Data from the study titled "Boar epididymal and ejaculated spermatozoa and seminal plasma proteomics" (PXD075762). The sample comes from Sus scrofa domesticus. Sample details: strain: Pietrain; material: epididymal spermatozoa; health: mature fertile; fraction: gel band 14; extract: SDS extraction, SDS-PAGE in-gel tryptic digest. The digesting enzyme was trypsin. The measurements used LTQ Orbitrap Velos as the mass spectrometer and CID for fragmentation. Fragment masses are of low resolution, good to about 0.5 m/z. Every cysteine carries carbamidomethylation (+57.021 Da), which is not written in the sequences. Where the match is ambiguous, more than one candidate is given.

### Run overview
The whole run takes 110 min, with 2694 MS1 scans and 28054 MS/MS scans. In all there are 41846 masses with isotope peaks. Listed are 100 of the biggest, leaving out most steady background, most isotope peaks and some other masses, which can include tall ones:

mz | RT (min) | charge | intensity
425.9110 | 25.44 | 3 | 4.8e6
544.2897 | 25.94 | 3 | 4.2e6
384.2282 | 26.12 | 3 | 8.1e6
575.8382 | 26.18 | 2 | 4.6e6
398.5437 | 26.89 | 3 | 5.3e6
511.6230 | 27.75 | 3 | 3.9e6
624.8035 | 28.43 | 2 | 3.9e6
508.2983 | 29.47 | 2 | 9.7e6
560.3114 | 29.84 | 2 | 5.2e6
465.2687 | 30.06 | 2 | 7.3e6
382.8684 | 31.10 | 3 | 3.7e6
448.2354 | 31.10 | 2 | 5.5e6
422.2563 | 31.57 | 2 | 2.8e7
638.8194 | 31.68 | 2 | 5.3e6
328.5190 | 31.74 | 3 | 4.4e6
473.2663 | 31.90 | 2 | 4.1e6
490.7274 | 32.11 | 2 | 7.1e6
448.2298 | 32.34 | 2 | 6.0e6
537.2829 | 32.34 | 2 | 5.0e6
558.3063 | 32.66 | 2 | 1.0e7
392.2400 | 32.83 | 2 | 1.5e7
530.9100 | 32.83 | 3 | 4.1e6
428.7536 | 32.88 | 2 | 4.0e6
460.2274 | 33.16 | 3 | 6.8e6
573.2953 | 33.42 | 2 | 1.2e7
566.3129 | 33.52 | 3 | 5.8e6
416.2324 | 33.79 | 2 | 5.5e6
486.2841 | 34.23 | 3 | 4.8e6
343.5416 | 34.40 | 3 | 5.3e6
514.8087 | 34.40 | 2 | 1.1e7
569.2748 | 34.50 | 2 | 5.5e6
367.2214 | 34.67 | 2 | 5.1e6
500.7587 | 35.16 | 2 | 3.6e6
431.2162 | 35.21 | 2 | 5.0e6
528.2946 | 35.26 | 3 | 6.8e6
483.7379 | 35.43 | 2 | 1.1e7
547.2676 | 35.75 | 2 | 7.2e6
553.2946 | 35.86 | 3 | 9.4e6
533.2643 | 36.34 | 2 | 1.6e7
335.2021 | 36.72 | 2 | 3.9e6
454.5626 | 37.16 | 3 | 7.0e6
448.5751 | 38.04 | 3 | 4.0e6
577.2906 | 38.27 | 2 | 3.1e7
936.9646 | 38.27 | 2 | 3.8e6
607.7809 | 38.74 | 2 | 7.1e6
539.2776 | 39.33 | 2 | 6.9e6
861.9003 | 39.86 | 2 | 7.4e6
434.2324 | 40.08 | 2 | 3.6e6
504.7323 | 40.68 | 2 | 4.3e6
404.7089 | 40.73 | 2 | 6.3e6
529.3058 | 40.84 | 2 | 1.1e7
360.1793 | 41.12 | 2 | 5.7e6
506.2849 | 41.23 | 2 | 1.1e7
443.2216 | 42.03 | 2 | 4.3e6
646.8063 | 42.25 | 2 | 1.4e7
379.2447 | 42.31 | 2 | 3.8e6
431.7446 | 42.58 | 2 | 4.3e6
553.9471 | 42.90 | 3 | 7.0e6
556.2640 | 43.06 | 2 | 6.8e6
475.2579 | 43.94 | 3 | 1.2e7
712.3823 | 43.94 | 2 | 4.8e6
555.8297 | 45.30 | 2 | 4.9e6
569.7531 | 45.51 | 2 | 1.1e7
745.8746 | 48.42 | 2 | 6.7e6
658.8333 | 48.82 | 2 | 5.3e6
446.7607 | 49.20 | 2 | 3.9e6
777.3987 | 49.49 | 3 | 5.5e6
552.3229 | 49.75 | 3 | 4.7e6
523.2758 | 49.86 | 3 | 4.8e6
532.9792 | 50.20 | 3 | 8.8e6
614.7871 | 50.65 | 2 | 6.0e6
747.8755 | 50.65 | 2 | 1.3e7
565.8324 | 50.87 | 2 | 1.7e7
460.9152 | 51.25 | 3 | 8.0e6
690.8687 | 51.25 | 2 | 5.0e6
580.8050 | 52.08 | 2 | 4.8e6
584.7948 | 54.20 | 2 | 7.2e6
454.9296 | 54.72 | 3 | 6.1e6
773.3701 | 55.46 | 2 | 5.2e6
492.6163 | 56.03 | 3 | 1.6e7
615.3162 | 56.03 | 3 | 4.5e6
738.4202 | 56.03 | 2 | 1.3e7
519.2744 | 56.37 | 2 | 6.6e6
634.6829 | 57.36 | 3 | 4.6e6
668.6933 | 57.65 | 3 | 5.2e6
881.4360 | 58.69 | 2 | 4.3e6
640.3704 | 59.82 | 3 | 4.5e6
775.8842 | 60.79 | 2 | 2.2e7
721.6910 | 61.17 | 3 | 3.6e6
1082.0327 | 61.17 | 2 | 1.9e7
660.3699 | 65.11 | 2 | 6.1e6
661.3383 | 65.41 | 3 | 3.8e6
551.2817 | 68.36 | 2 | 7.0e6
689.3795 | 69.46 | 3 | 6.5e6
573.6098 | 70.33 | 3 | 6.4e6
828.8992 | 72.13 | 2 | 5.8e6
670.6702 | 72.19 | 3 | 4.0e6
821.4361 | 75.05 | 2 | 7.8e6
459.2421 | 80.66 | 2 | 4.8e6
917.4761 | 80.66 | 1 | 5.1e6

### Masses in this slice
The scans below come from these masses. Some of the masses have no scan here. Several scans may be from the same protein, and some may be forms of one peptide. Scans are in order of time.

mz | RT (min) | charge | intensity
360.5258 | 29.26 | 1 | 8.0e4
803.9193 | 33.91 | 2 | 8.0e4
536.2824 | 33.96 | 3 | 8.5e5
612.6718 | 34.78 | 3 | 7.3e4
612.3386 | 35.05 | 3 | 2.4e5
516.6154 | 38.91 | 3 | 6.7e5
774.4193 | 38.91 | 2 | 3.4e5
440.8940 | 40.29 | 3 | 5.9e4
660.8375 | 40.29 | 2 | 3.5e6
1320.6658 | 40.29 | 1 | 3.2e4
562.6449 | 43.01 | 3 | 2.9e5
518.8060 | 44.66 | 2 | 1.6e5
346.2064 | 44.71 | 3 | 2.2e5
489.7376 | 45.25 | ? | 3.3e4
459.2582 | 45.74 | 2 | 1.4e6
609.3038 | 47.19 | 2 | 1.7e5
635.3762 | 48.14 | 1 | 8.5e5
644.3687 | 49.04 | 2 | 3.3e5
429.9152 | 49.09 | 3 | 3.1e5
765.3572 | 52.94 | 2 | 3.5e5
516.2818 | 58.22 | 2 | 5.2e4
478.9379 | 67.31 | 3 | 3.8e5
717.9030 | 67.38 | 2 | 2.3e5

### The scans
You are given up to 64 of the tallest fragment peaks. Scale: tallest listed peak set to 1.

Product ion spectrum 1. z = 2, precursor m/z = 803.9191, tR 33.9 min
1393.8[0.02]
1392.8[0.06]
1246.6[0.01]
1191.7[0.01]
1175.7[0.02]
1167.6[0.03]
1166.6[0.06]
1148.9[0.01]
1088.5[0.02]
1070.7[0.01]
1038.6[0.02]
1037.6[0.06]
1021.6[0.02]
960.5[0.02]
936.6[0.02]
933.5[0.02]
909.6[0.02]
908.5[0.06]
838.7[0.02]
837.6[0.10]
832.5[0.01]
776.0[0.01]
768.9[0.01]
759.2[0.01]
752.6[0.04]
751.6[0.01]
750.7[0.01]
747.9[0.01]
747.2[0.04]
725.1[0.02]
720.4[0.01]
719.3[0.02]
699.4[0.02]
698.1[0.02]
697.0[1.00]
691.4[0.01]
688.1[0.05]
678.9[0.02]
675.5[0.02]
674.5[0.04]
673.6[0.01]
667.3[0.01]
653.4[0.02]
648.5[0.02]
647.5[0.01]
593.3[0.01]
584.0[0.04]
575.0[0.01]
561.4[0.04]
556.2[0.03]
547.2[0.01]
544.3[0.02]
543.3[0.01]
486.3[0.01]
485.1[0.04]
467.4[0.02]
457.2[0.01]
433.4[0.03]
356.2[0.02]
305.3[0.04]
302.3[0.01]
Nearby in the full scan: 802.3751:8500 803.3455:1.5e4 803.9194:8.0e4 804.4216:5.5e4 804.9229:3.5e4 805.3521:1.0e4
Interpretation: LTPEEEAYLQKSAK
Assignment confidence: firm
Labelled peaks: 305.3 = y3, 433.4 = y4, 544.3 = y5-17, 561.4 = y5, 584.0 = y10^2+, 648.5 = y11^2+, 674.5 = y6, 675.5 = y6 isotope, 697.0 = y12^2+, 699.4 = b6, 837.6 = y7, 838.7 = y7 isotope, 908.5 = y8, 909.6 = y8 isotope, 933.5 = b8, 1037.6 = y9, 1038.6 = y9 isotope, 1166.6 = y10, 1167.6 = y10 isotope, 1392.8 = y12, 1393.8 = y12 isotope

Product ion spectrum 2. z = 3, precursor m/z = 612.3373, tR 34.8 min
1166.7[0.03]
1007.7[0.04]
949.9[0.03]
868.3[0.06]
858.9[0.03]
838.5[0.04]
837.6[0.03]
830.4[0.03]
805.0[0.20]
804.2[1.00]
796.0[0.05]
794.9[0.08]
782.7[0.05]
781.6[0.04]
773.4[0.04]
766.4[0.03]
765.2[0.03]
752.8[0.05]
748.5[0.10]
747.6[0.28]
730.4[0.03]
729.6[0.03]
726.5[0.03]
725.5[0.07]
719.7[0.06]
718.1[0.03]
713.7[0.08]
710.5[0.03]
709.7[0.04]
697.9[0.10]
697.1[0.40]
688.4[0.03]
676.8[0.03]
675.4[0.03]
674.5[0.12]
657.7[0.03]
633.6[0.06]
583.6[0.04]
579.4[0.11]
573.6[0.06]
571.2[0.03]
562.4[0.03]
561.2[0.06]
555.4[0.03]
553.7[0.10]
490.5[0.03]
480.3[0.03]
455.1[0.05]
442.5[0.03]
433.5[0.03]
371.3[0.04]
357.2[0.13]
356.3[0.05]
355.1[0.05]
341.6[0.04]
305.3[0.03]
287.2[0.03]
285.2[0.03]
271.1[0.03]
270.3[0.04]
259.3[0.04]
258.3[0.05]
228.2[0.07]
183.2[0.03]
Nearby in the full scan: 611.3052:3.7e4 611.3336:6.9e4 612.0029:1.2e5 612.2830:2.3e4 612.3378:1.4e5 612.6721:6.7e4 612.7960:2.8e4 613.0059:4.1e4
Interpretation: VKLTPEEEAYLQKSAK isolated at M+1
Assignment confidence: firm
Labelled peaks: 228.2 = b2, 287.2 = y3-18, 305.3 = y3, 433.5 = y4, 442.5 = b4, 561.2 = y5, 562.4 = y5 isotope, 579.4 = y15^3+, 674.5 = y6, 675.4 = y6 isotope, 697.1 = y12^2+, 747.6 = y13^2+, 794.9 = y14-18^2+, 804.2 = y14^2+, 837.6 = y7, 1166.7 = y10

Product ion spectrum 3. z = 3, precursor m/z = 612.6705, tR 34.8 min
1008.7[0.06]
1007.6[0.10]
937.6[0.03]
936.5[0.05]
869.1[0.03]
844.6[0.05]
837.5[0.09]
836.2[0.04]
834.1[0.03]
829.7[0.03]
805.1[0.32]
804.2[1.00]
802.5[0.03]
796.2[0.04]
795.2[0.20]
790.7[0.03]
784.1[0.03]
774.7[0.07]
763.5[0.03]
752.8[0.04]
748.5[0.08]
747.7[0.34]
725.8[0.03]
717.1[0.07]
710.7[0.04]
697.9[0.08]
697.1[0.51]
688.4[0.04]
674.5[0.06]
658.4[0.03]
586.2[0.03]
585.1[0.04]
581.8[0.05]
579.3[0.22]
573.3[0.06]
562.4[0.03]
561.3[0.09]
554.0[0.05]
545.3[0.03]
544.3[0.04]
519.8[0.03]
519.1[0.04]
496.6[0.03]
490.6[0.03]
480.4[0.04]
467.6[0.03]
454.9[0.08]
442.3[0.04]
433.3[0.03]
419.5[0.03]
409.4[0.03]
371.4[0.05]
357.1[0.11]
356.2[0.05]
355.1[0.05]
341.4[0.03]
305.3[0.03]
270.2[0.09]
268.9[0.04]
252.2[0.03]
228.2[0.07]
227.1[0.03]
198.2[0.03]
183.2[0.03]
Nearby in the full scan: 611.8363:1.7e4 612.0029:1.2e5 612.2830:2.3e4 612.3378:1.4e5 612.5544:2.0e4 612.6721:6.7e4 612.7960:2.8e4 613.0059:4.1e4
Interpretation: VKLTPEEEAYLQKSAK isolated at M+2
Assignment confidence: firm
Labelled peaks: 228.2 = b2, 270.2 = b5^2+, 305.3 = y3, 341.4 = b3, 433.3 = y4, 442.3 = b4, 561.3 = y5, 562.4 = y5 isotope, 579.3 = y15^3+, 674.5 = y6, 697.1 = y12^2+, 747.7 = y13^2+, 795.2 = y14-18^2+ or y14-17^2+, 804.2 = y14^2+, 837.5 = y7, 844.6 = b15^2+

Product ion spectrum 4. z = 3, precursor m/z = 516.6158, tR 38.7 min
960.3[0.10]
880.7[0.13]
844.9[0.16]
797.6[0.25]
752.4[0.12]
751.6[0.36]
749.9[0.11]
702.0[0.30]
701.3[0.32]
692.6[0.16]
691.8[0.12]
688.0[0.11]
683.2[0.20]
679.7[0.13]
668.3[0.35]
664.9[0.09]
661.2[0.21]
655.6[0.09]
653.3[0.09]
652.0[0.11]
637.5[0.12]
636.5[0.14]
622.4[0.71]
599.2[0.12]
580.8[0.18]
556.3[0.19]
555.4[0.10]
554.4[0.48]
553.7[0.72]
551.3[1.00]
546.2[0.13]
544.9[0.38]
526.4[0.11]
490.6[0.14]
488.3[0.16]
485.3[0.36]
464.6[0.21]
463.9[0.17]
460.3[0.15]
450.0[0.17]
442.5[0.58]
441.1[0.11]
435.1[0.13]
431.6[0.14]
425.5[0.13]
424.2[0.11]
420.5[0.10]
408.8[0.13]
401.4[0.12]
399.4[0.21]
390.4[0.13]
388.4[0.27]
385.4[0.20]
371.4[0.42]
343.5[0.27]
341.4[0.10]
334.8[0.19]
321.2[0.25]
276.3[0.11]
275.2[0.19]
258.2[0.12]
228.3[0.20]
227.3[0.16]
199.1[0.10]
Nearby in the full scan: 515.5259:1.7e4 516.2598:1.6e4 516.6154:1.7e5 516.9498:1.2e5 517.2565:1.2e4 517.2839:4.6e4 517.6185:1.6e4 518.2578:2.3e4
Interpretation: VKLTPEEEAYLQK
Assignment confidence: firm
Labelled peaks: 228.3 = b2, 275.2 = y2, 334.8 = b6^2+, 341.4 = b3, 388.4 = y3, 399.4 = b7^2+, 441.1 = y7^2+, 442.5 = b4, 463.9 = b8^2+, 551.3 = y4, 553.7 = y9^2+, 622.4 = y5, 661.2 = y11^2+, 668.3 = b6, 701.3 = b12^2+, 751.6 = y6, 752.4 = y6 isotope, 797.6 = b7, 880.7 = y7

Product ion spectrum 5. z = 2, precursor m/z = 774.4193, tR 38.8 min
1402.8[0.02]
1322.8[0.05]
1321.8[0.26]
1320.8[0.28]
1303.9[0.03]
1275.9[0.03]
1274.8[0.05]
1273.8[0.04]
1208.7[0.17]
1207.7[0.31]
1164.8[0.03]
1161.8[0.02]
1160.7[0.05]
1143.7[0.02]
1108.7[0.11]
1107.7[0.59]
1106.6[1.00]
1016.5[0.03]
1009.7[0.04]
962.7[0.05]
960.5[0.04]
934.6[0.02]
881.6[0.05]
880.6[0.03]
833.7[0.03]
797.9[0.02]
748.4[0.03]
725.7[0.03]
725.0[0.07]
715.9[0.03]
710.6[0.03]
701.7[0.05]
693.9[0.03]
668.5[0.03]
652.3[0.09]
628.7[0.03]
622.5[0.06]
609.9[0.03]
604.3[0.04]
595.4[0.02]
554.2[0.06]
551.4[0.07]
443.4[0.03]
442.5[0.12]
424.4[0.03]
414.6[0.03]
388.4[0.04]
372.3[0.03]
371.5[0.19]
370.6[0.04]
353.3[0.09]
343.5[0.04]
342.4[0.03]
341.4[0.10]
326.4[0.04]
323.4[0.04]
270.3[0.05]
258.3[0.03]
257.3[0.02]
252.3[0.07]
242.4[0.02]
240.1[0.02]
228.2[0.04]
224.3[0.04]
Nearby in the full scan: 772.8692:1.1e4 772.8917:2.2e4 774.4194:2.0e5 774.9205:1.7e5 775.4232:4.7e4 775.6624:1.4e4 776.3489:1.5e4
The same neutral mass as scan 4, at another charge and at about the same time. Recurring here: scan 4's b2, b3, b4, b6, y3, y4, y5 and y7.
Interpretation: VKLTPEEEAYLQK
Assignment confidence: firm
Labelled peaks: 228.2 = b2, 257.3 = y2-18, 258.3 = y2-17, 323.4 = b3-18, 341.4 = b3, 371.5 = y3-17, 372.3 = y3-17 isotope, 388.4 = y3, 424.4 = b4-18, 442.5 = b4, 443.4 = b4 isotope, 551.4 = y4, 622.5 = y5, 668.5 = b6, 725.0 = y12^2+, 880.6 = y7, 1009.7 = y8, 1106.6 = y9, 1107.7 = y9 isotope, 1143.7 = b10-17, 1160.7 = b10, 1161.8 = b10 isotope, 1207.7 = y10, 1208.7 = y10 isotope, 1273.8 = b11, 1320.8 = y11, 1321.8 = y11 isotope

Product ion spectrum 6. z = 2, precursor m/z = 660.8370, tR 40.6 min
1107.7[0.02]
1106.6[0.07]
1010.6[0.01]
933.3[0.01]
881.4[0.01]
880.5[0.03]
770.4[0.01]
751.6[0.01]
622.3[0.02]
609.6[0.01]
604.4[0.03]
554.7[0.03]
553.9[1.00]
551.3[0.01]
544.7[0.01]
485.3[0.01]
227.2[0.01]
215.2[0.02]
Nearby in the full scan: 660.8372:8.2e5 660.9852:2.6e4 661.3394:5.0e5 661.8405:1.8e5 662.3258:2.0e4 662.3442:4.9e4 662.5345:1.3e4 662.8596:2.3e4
Compared with scan 5, this peptide measures about 227.16 Da lighter. The peaks in common include that scan's y7 and y9. Moved by the same mass: that scan's b4 to 215.2 (b2 here).
Interpretation: LTPEEEAYLQK
Assignment confidence: firm
Labelled peaks: 215.2 = b2, 553.9 = y9^2+, 770.4 = b7, 880.5 = y7, 881.4 = y7 isotope, 1106.6 = y9, 1107.7 = y9 isotope

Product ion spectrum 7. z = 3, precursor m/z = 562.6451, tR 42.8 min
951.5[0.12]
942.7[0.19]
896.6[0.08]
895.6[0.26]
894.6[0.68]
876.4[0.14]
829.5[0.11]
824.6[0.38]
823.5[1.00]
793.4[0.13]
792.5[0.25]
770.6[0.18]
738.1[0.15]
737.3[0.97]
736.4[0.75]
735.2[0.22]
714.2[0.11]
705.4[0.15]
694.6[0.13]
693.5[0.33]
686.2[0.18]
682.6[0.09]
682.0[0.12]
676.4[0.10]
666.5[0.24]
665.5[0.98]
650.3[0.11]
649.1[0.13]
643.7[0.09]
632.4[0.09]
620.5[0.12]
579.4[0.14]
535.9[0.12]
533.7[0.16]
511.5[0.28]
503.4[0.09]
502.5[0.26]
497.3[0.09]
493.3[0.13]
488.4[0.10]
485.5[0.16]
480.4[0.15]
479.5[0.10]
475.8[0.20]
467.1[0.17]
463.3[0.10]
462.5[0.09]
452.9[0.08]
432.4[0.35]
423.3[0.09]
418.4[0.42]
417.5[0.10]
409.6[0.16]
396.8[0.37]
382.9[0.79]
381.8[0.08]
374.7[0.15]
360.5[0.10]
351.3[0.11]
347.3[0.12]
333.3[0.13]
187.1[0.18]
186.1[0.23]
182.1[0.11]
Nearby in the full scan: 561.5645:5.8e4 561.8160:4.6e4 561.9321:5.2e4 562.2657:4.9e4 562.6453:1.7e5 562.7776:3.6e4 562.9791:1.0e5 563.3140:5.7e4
Interpretation: NVHKDVVASAYEIIK
Assignment confidence: firm
Labelled peaks: 333.3 = y5^2+ or b3-18, 347.3 = b6^2+, 351.3 = b3, 396.8 = b7^2+, 432.4 = b8^2+, 475.8 = b9^2+, 497.3 = y9^2+, 502.5 = y4 or b10-18^2+, 511.5 = b10^2+, 665.5 = y5, 666.5 = y5 isotope, 676.4 = b6-17, 693.5 = b6, 694.6 = b6 isotope, 736.4 = y6, 737.3 = y13^2+, 770.6 = b14^2+, 792.5 = b7, 793.4 = b7 isotope, 823.5 = y7, 824.6 = y7 isotope, 894.6 = y8, 895.6 = y8 isotope

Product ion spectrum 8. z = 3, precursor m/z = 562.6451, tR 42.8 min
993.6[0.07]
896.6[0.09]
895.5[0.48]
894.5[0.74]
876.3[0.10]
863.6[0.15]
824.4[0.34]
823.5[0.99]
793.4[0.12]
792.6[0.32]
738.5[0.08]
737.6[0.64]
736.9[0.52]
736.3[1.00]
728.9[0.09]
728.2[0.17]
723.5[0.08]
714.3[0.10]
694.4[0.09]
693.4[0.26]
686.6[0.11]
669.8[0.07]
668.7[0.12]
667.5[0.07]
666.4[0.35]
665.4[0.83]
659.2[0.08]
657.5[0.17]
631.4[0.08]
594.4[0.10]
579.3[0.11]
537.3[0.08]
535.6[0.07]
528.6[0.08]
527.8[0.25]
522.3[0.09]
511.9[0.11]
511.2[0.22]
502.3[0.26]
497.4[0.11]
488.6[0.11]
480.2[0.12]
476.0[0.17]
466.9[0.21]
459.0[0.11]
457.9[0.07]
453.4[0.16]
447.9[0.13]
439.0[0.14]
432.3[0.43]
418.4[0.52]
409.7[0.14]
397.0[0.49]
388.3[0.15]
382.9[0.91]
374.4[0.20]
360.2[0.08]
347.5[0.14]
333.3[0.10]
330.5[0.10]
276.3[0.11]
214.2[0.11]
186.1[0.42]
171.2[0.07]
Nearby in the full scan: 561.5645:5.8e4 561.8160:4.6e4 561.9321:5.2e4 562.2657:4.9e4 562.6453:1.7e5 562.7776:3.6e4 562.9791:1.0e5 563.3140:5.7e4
Same precursor as scan 7 and at about the same time. The peaks in common include scan 7's b9^2+, b10^2+, y5, y6, y7, y8, y9^2+ and y13^2+.
Interpretation: NVHKDVVASAYEIIK
Assignment confidence: firm
Labelled peaks: 186.1 = a2, 214.2 = b2, 333.3 = y5^2+, 397.0 = b7^2+, 432.3 = b8^2+, 447.9 = y8^2+, 466.9 = b9-18^2+, 476.0 = b9^2+, 497.4 = y9^2+, 502.3 = y4, 511.2 = b10^2+, 594.4 = b5, 657.5 = b12^2+, 659.2 = y12-18^2+, 665.4 = y5, 666.4 = y5 isotope, 668.7 = y12^2+, 693.4 = b6, 694.4 = b6 isotope, 736.3 = y6, 736.9 = y13^2+, 823.5 = y7, 824.4 = y7 isotope, 863.6 = b8, 894.5 = y8, 895.5 = y8 isotope, 993.6 = y9

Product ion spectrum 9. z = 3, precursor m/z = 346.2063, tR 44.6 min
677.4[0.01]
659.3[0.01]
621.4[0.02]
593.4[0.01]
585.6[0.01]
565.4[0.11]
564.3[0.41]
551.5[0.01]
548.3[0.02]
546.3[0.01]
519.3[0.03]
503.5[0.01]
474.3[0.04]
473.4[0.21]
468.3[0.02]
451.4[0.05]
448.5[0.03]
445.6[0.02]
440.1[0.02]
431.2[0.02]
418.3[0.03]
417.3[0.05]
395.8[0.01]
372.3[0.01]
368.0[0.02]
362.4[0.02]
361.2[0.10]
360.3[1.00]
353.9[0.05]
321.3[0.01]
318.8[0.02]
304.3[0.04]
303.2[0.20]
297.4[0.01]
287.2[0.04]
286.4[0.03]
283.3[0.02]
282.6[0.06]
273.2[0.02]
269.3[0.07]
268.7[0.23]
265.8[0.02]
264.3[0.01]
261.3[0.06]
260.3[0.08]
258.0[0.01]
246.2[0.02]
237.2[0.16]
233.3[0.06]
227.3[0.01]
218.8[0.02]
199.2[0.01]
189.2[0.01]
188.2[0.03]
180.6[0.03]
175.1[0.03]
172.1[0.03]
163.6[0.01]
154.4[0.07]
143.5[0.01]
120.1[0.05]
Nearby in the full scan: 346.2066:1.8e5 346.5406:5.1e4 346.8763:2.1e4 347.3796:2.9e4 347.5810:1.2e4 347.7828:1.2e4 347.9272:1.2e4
Interpretation: FRFLIGQR
Assignment confidence: firm
Labelled peaks: 175.1 = y1, 237.2 = y4^2+, 282.6 = b4^2+, 287.2 = b2-17, 303.2 = y2, 360.3 = y3, 361.2 = y3 isotope, 451.4 = b3, 473.4 = y4, 474.3 = y4 isotope, 564.3 = b4, 565.4 = b4 isotope

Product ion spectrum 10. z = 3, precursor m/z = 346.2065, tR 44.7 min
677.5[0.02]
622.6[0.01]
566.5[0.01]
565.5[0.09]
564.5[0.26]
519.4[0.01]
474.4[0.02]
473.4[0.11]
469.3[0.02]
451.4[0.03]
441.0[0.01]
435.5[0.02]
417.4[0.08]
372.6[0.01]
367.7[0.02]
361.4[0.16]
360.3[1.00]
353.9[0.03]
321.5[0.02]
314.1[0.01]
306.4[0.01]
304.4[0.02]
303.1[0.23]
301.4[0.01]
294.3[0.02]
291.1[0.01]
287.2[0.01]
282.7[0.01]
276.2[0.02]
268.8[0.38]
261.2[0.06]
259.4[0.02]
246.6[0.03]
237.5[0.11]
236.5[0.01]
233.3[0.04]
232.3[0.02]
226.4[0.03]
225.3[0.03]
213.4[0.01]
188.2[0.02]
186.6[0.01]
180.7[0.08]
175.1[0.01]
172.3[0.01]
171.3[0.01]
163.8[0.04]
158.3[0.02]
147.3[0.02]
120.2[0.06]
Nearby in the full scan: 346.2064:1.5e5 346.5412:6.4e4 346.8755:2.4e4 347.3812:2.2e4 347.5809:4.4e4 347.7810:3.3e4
Same precursor as scan 9 and at about the same time. The peaks in common include that scan's b3, b4, y3, y4 and y4^2+.
Interpretation: FRFLIGQR
Assignment confidence: firm
Labelled peaks: 180.7 = y3^2+, 226.4 = b3^2+, 237.5 = y4^2+, 360.3 = y3, 361.4 = y3 isotope, 451.4 = b3, 473.4 = y4, 474.4 = y4 isotope, 564.5 = b4, 565.5 = b4 isotope

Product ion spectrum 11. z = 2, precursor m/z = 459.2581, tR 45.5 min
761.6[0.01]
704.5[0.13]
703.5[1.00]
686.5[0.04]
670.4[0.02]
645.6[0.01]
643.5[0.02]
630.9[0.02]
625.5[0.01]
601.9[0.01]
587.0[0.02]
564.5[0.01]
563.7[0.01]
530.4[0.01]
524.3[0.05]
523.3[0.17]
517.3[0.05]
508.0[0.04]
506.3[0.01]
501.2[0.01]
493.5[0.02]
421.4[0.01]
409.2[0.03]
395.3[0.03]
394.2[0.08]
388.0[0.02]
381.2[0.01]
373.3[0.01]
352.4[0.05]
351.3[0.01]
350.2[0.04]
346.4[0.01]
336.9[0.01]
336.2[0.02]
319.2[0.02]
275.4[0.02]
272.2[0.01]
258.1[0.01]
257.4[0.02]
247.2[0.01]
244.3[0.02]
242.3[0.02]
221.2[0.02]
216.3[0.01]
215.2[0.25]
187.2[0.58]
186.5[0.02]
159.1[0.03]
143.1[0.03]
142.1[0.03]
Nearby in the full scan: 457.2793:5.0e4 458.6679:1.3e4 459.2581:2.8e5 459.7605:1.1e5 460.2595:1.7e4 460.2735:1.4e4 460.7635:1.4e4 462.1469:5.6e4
Interpretation: TLWEIQK
Assignment confidence: firm
Labelled peaks: 159.1 = imm W, 187.2 = a2, 215.2 = b2, 352.4 = y5^2+, 517.3 = y4, 686.5 = y5-17, 703.5 = y5, 704.5 = y5 isotope

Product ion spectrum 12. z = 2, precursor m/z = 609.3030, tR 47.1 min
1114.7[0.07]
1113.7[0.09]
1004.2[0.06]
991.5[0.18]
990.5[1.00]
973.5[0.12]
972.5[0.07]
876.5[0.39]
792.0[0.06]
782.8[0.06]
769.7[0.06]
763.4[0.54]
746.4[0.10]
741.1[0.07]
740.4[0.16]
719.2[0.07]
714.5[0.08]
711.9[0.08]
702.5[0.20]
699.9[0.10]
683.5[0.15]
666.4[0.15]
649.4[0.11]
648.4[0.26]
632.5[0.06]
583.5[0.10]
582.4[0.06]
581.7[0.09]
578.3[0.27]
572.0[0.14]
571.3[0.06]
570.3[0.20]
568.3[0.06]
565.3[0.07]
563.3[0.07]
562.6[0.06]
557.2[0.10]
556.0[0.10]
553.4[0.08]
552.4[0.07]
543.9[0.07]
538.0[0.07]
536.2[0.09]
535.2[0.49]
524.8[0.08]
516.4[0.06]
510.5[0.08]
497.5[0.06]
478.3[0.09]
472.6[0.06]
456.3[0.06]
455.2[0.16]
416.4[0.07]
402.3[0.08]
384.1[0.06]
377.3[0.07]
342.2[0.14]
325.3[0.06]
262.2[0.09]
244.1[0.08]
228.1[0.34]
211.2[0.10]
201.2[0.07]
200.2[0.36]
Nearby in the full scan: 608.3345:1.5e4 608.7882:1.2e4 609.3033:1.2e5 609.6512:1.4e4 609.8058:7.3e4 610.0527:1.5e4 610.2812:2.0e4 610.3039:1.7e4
Interpretation: NLNLDIGTDKD
Assignment confidence: firm
Labelled peaks: 200.2 = a2, 211.2 = b2-17, 228.1 = b2, 244.1 = y2-18, 262.2 = y2, 325.3 = b3-17, 342.2 = b3, 377.3 = y3, 455.2 = b4, 456.3 = b4 isotope, 478.3 = y4, 535.2 = y5, 536.2 = y5 isotope, 553.4 = b5-17, 570.3 = b5, 571.3 = b5 isotope, 648.4 = y6, 649.4 = y6 isotope, 666.4 = b6-17, 683.5 = b6, 740.4 = b7, 746.4 = y7-17, 763.4 = y7, 876.5 = y8, 972.5 = y9-18, 973.5 = y9-17, 990.5 = y9, 991.5 = y9 isotope

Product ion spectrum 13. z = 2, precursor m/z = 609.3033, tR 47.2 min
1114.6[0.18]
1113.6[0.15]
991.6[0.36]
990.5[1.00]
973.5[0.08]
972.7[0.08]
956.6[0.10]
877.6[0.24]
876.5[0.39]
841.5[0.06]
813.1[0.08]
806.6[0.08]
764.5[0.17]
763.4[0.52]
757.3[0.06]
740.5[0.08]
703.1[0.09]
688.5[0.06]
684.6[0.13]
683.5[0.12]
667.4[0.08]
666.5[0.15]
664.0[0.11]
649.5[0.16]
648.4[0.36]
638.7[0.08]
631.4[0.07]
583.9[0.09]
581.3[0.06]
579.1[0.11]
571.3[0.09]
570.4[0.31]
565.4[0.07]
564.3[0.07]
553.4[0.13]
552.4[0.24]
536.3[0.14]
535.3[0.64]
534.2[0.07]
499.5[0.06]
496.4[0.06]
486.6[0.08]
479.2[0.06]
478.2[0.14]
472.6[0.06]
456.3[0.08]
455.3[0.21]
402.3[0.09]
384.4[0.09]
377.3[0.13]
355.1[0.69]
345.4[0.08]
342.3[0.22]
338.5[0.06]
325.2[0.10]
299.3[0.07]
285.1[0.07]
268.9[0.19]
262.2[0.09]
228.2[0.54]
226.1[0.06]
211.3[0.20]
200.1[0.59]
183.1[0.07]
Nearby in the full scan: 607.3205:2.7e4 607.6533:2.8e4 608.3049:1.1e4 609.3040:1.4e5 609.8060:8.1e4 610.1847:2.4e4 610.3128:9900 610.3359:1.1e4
The same precursor as scan 12 and at about the same time. The peaks in common include that scan's y2, y3, y4, y5, y6, y7, y8 and y9.
Interpretation: NLNLDIGTDKD
Assignment confidence: firm
Labelled peaks: 200.1 = a2, 211.3 = b2-17, 228.2 = b2, 262.2 = y2, 325.2 = b3-17, 342.3 = b3, 377.3 = y3, 455.3 = b4, 456.3 = b4 isotope, 478.2 = y4, 535.3 = y5, 536.3 = y5 isotope, 552.4 = y10^2+ or b5-18, 570.4 = b5, 571.3 = b5 isotope, 631.4 = y6-17, 648.4 = y6, 649.5 = y6 isotope, 666.5 = b6-17, 667.4 = b6-17 isotope, 683.5 = b6, 740.5 = b7, 763.4 = y7, 764.5 = y7 isotope, 841.5 = b8, 876.5 = y8, 877.6 = y8 isotope, 956.6 = b9, 973.5 = y9-17, 990.5 = y9, 991.6 = y9 isotope

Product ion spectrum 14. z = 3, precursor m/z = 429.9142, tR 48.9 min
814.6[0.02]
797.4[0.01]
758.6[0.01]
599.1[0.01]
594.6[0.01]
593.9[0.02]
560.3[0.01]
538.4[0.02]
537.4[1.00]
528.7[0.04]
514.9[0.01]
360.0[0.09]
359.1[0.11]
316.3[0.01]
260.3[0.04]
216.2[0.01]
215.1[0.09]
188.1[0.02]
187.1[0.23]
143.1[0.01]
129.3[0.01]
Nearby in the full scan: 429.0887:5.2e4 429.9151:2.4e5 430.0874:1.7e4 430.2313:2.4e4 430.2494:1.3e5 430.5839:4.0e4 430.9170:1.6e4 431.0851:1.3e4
Interpretation: TLWEIQKELK
Assignment confidence: good
Labelled peaks: 187.1 = a2, 215.1 = b2, 260.3 = y2, 537.4 = y8^2+, 758.6 = y6

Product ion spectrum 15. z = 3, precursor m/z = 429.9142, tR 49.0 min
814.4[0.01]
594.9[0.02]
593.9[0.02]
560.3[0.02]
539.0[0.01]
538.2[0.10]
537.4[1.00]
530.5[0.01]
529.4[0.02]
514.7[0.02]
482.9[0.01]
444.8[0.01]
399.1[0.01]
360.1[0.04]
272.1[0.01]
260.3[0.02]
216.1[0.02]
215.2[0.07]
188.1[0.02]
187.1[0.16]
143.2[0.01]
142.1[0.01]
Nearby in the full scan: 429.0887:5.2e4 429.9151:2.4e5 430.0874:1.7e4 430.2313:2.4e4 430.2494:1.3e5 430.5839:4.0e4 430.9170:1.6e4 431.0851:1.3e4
Same precursor as scan 14 and at about the same time. The peaks in common include that scan's b2, y2 and y8^2+.
Interpretation: TLWEIQKELK
Assignment confidence: good
Labelled peaks: 187.1 = a2, 215.2 = b2, 260.3 = y2, 514.7 = b8^2+, 537.4 = y8^2+, 593.9 = y9^2+

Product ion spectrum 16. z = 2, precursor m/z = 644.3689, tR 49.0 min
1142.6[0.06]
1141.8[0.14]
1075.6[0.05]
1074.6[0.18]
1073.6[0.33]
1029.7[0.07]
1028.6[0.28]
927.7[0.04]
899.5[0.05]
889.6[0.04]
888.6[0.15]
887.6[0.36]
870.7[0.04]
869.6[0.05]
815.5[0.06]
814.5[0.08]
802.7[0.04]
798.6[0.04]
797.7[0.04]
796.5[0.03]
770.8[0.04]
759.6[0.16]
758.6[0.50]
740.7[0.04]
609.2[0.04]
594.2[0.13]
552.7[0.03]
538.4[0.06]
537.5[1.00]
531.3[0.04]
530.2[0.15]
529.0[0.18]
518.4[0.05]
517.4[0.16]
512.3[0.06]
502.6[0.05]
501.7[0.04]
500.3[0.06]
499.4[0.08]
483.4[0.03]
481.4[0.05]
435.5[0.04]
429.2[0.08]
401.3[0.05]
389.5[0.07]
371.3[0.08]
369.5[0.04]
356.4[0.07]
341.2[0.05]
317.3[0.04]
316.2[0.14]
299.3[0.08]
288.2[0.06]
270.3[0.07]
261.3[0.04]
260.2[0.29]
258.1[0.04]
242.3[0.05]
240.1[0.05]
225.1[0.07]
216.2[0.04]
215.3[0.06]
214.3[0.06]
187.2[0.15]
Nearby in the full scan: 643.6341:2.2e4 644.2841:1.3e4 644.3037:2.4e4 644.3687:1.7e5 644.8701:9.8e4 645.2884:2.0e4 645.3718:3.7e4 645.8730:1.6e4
The same neutral mass as scan 14, in a different charge state and at about the same time. Shared peaks include that scan's y2, y6 and y8^2+.
Interpretation: TLWEIQKELK
Assignment confidence: firm
Labelled peaks: 187.2 = a2, 242.3 = y2-18, 260.2 = y2, 371.3 = y3-18, 401.3 = b3, 499.4 = y4-18, 512.3 = b4-18, 517.4 = y4, 518.4 = y4 isotope, 537.5 = y8^2+, 594.2 = y9^2+, 758.6 = y6, 759.6 = y6 isotope, 869.6 = y7-18, 887.6 = y7, 888.6 = y7 isotope, 899.5 = b7, 1028.6 = b8, 1029.7 = b8 isotope, 1073.6 = y8, 1074.6 = y8 isotope, 1141.8 = b9, 1142.6 = b9 isotope

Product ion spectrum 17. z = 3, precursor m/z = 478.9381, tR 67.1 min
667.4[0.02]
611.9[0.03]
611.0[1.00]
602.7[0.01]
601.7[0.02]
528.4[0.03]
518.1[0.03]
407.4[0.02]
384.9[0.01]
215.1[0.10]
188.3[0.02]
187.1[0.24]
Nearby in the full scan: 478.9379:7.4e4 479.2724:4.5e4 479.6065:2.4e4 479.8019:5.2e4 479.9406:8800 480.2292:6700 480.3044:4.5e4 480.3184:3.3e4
Against scan 16, this peptide measures about 147.07 Da heavier. Shifted by that mass, divided by the ion's charge: that scan's y2 to 407.4 (y3 here), y8^2+ to 611.0 (y9^2+ here), y9^2+ to 667.4 (y10^2+ here).
Interpretation: TLWEIQKELKF
Assignment confidence: good
Labelled peaks: 187.1 = a2, 215.1 = b2, 407.4 = y3, 518.1 = y8^2+, 611.0 = y9^2+, 667.4 = y10^2+

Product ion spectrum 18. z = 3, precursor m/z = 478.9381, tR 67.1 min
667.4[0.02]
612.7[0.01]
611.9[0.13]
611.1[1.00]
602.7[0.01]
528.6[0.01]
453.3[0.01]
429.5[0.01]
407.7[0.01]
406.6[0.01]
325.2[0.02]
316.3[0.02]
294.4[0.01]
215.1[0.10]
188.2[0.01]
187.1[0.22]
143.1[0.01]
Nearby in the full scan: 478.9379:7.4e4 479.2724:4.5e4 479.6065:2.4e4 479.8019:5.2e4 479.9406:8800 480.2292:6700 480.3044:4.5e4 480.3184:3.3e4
Same precursor as scan 17 and at about the same time. The peaks in common include that scan's b2, y9^2+ and y10^2+.
Interpretation: TLWEIQKELKF
Assignment confidence: firm
Labelled peaks: 187.1 = a2, 215.1 = b2, 611.1 = y9^2+, 667.4 = y10^2+

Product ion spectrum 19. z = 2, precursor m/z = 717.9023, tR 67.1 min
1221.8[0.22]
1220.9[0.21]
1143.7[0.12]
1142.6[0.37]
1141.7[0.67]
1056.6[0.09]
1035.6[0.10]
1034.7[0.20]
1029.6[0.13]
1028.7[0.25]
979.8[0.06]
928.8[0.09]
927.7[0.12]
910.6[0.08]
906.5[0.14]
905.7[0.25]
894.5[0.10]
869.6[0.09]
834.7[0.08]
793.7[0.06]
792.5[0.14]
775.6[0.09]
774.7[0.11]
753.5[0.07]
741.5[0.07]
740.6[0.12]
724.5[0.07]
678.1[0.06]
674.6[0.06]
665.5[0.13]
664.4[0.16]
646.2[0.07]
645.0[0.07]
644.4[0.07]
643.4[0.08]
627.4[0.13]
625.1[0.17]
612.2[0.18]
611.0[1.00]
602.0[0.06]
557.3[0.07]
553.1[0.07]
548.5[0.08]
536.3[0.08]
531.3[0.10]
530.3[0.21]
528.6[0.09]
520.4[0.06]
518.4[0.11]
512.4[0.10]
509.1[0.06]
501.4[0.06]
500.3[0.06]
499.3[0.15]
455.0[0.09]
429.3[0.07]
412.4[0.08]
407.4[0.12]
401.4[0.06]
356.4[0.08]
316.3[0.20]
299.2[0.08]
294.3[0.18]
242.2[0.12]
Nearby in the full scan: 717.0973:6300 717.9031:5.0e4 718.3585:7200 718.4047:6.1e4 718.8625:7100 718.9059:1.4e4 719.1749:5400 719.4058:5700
Relative to scan 16, the neutral mass is about 147.07 Da heavier. The peaks in common include scan 16's b3, b8 and b9. Moved by the same mass, divided by the ion's charge: scan 16's y2 to 407.4 (y3 here), y4 to 664.4 (y5 here), y6 to 905.7 (y7 here), y7 to 1034.7 (y8 here), y8^2+ to 611.0 (y9^2+ here).
Interpretation: TLWEIQKELKF
Assignment confidence: firm
Labelled peaks: 294.3 = y2, 401.4 = b3, 407.4 = y3, 512.4 = b4-18, 530.3 = b4, 536.3 = y4, 602.0 = y9-18^2+, 611.0 = y9^2+, 643.4 = b5, 664.4 = y5, 753.5 = b6-18, 792.5 = y6, 905.7 = y7, 906.5 = y7 isotope, 1028.7 = b8, 1029.6 = b8 isotope, 1034.7 = y8, 1035.6 = y8 isotope, 1141.7 = b9, 1142.6 = b9 isotope

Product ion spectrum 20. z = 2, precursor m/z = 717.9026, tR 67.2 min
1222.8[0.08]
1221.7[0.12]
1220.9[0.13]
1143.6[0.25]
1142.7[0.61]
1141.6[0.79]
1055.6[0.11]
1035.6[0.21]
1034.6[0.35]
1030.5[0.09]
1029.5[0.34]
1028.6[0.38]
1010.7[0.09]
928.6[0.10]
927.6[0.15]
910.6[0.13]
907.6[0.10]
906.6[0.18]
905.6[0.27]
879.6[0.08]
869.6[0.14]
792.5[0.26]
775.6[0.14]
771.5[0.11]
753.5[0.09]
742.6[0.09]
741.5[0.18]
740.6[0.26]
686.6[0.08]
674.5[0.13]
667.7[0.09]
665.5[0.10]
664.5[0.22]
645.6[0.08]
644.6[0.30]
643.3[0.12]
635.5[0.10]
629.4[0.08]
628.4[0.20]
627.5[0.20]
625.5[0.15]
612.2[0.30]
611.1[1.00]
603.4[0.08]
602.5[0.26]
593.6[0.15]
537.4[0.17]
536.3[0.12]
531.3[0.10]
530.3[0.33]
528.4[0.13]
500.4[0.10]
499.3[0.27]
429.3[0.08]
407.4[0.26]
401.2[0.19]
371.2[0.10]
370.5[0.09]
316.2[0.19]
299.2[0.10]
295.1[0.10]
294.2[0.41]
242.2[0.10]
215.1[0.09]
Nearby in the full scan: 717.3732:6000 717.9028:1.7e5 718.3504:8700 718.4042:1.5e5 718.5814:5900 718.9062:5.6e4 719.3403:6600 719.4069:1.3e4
Same precursor as scan 19 and at about the same time. Shared peaks include that scan's y2, y3, y4, y5, y6, y7, y8 and y9^2+.
Interpretation: TLWEIQKELKF
Assignment confidence: firm
Labelled peaks: 215.1 = b2, 294.2 = y2, 401.2 = b3, 407.4 = y3, 530.3 = b4, 531.3 = b4 isotope, 536.3 = y4, 611.1 = y9^2+, 643.3 = b5, 664.5 = y5, 665.5 = y5 isotope, 753.5 = b6-18, 771.5 = b6, 792.5 = y6, 905.6 = y7, 906.6 = y7 isotope, 1010.7 = b8-18, 1028.6 = b8, 1034.6 = y8, 1035.6 = y8 isotope, 1141.6 = b9, 1142.7 = b9 isotope

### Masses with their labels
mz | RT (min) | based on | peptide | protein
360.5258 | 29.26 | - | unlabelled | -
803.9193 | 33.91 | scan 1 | LTPEEEAYLQKSAK | LDHAL6B
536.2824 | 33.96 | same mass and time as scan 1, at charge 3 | LTPEEEAYLQKSAK | LDHAL6B
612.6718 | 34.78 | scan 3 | VKLTPEEEAYLQKSAK isolated at M+2 | LDHAL6B
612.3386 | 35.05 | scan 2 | VKLTPEEEAYLQKSAK isolated at M+1 | LDHAL6B
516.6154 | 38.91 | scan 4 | VKLTPEEEAYLQK | LDHAL6B
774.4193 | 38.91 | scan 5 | VKLTPEEEAYLQK | LDHAL6B
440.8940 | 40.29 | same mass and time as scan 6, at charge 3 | LTPEEEAYLQK | LDHAL6B
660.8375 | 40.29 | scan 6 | LTPEEEAYLQK | LDHAL6B
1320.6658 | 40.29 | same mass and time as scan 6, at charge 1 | LTPEEEAYLQK | LDHAL6B
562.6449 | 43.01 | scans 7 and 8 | NVHKDVVASAYEIIK | LDHAL6B
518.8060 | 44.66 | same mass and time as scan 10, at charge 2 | FRFLIGQR | LDHAL6B
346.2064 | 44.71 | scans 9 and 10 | FRFLIGQR | LDHAL6B
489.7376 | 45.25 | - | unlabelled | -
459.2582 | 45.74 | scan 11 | TLWEIQK | LDHAL6B
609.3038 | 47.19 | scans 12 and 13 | NLNLDIGTDKD | LDHAL6B
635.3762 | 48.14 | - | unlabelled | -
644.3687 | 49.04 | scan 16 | TLWEIQKELK | LDHAL6B
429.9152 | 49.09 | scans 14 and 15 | TLWEIQKELK | LDHAL6B
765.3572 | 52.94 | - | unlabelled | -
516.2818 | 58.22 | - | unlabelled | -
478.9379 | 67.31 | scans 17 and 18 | TLWEIQKELKF | LDHAL6B
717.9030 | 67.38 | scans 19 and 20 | TLWEIQKELKF | LDHAL6B

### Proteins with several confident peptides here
- Scans 1, 2, 3, 4, 5, 6, 7, 8, 9, 10, 11, 12, 13, 14, 15, 16, 17, 18, 19 and 20: 10 peptides of L-lactate dehydrogenase (LDHAL6B, A0A0K0KW08). These scans cover residues 219-226, 262-272, 278-292 and 355-381 of its 381 residues.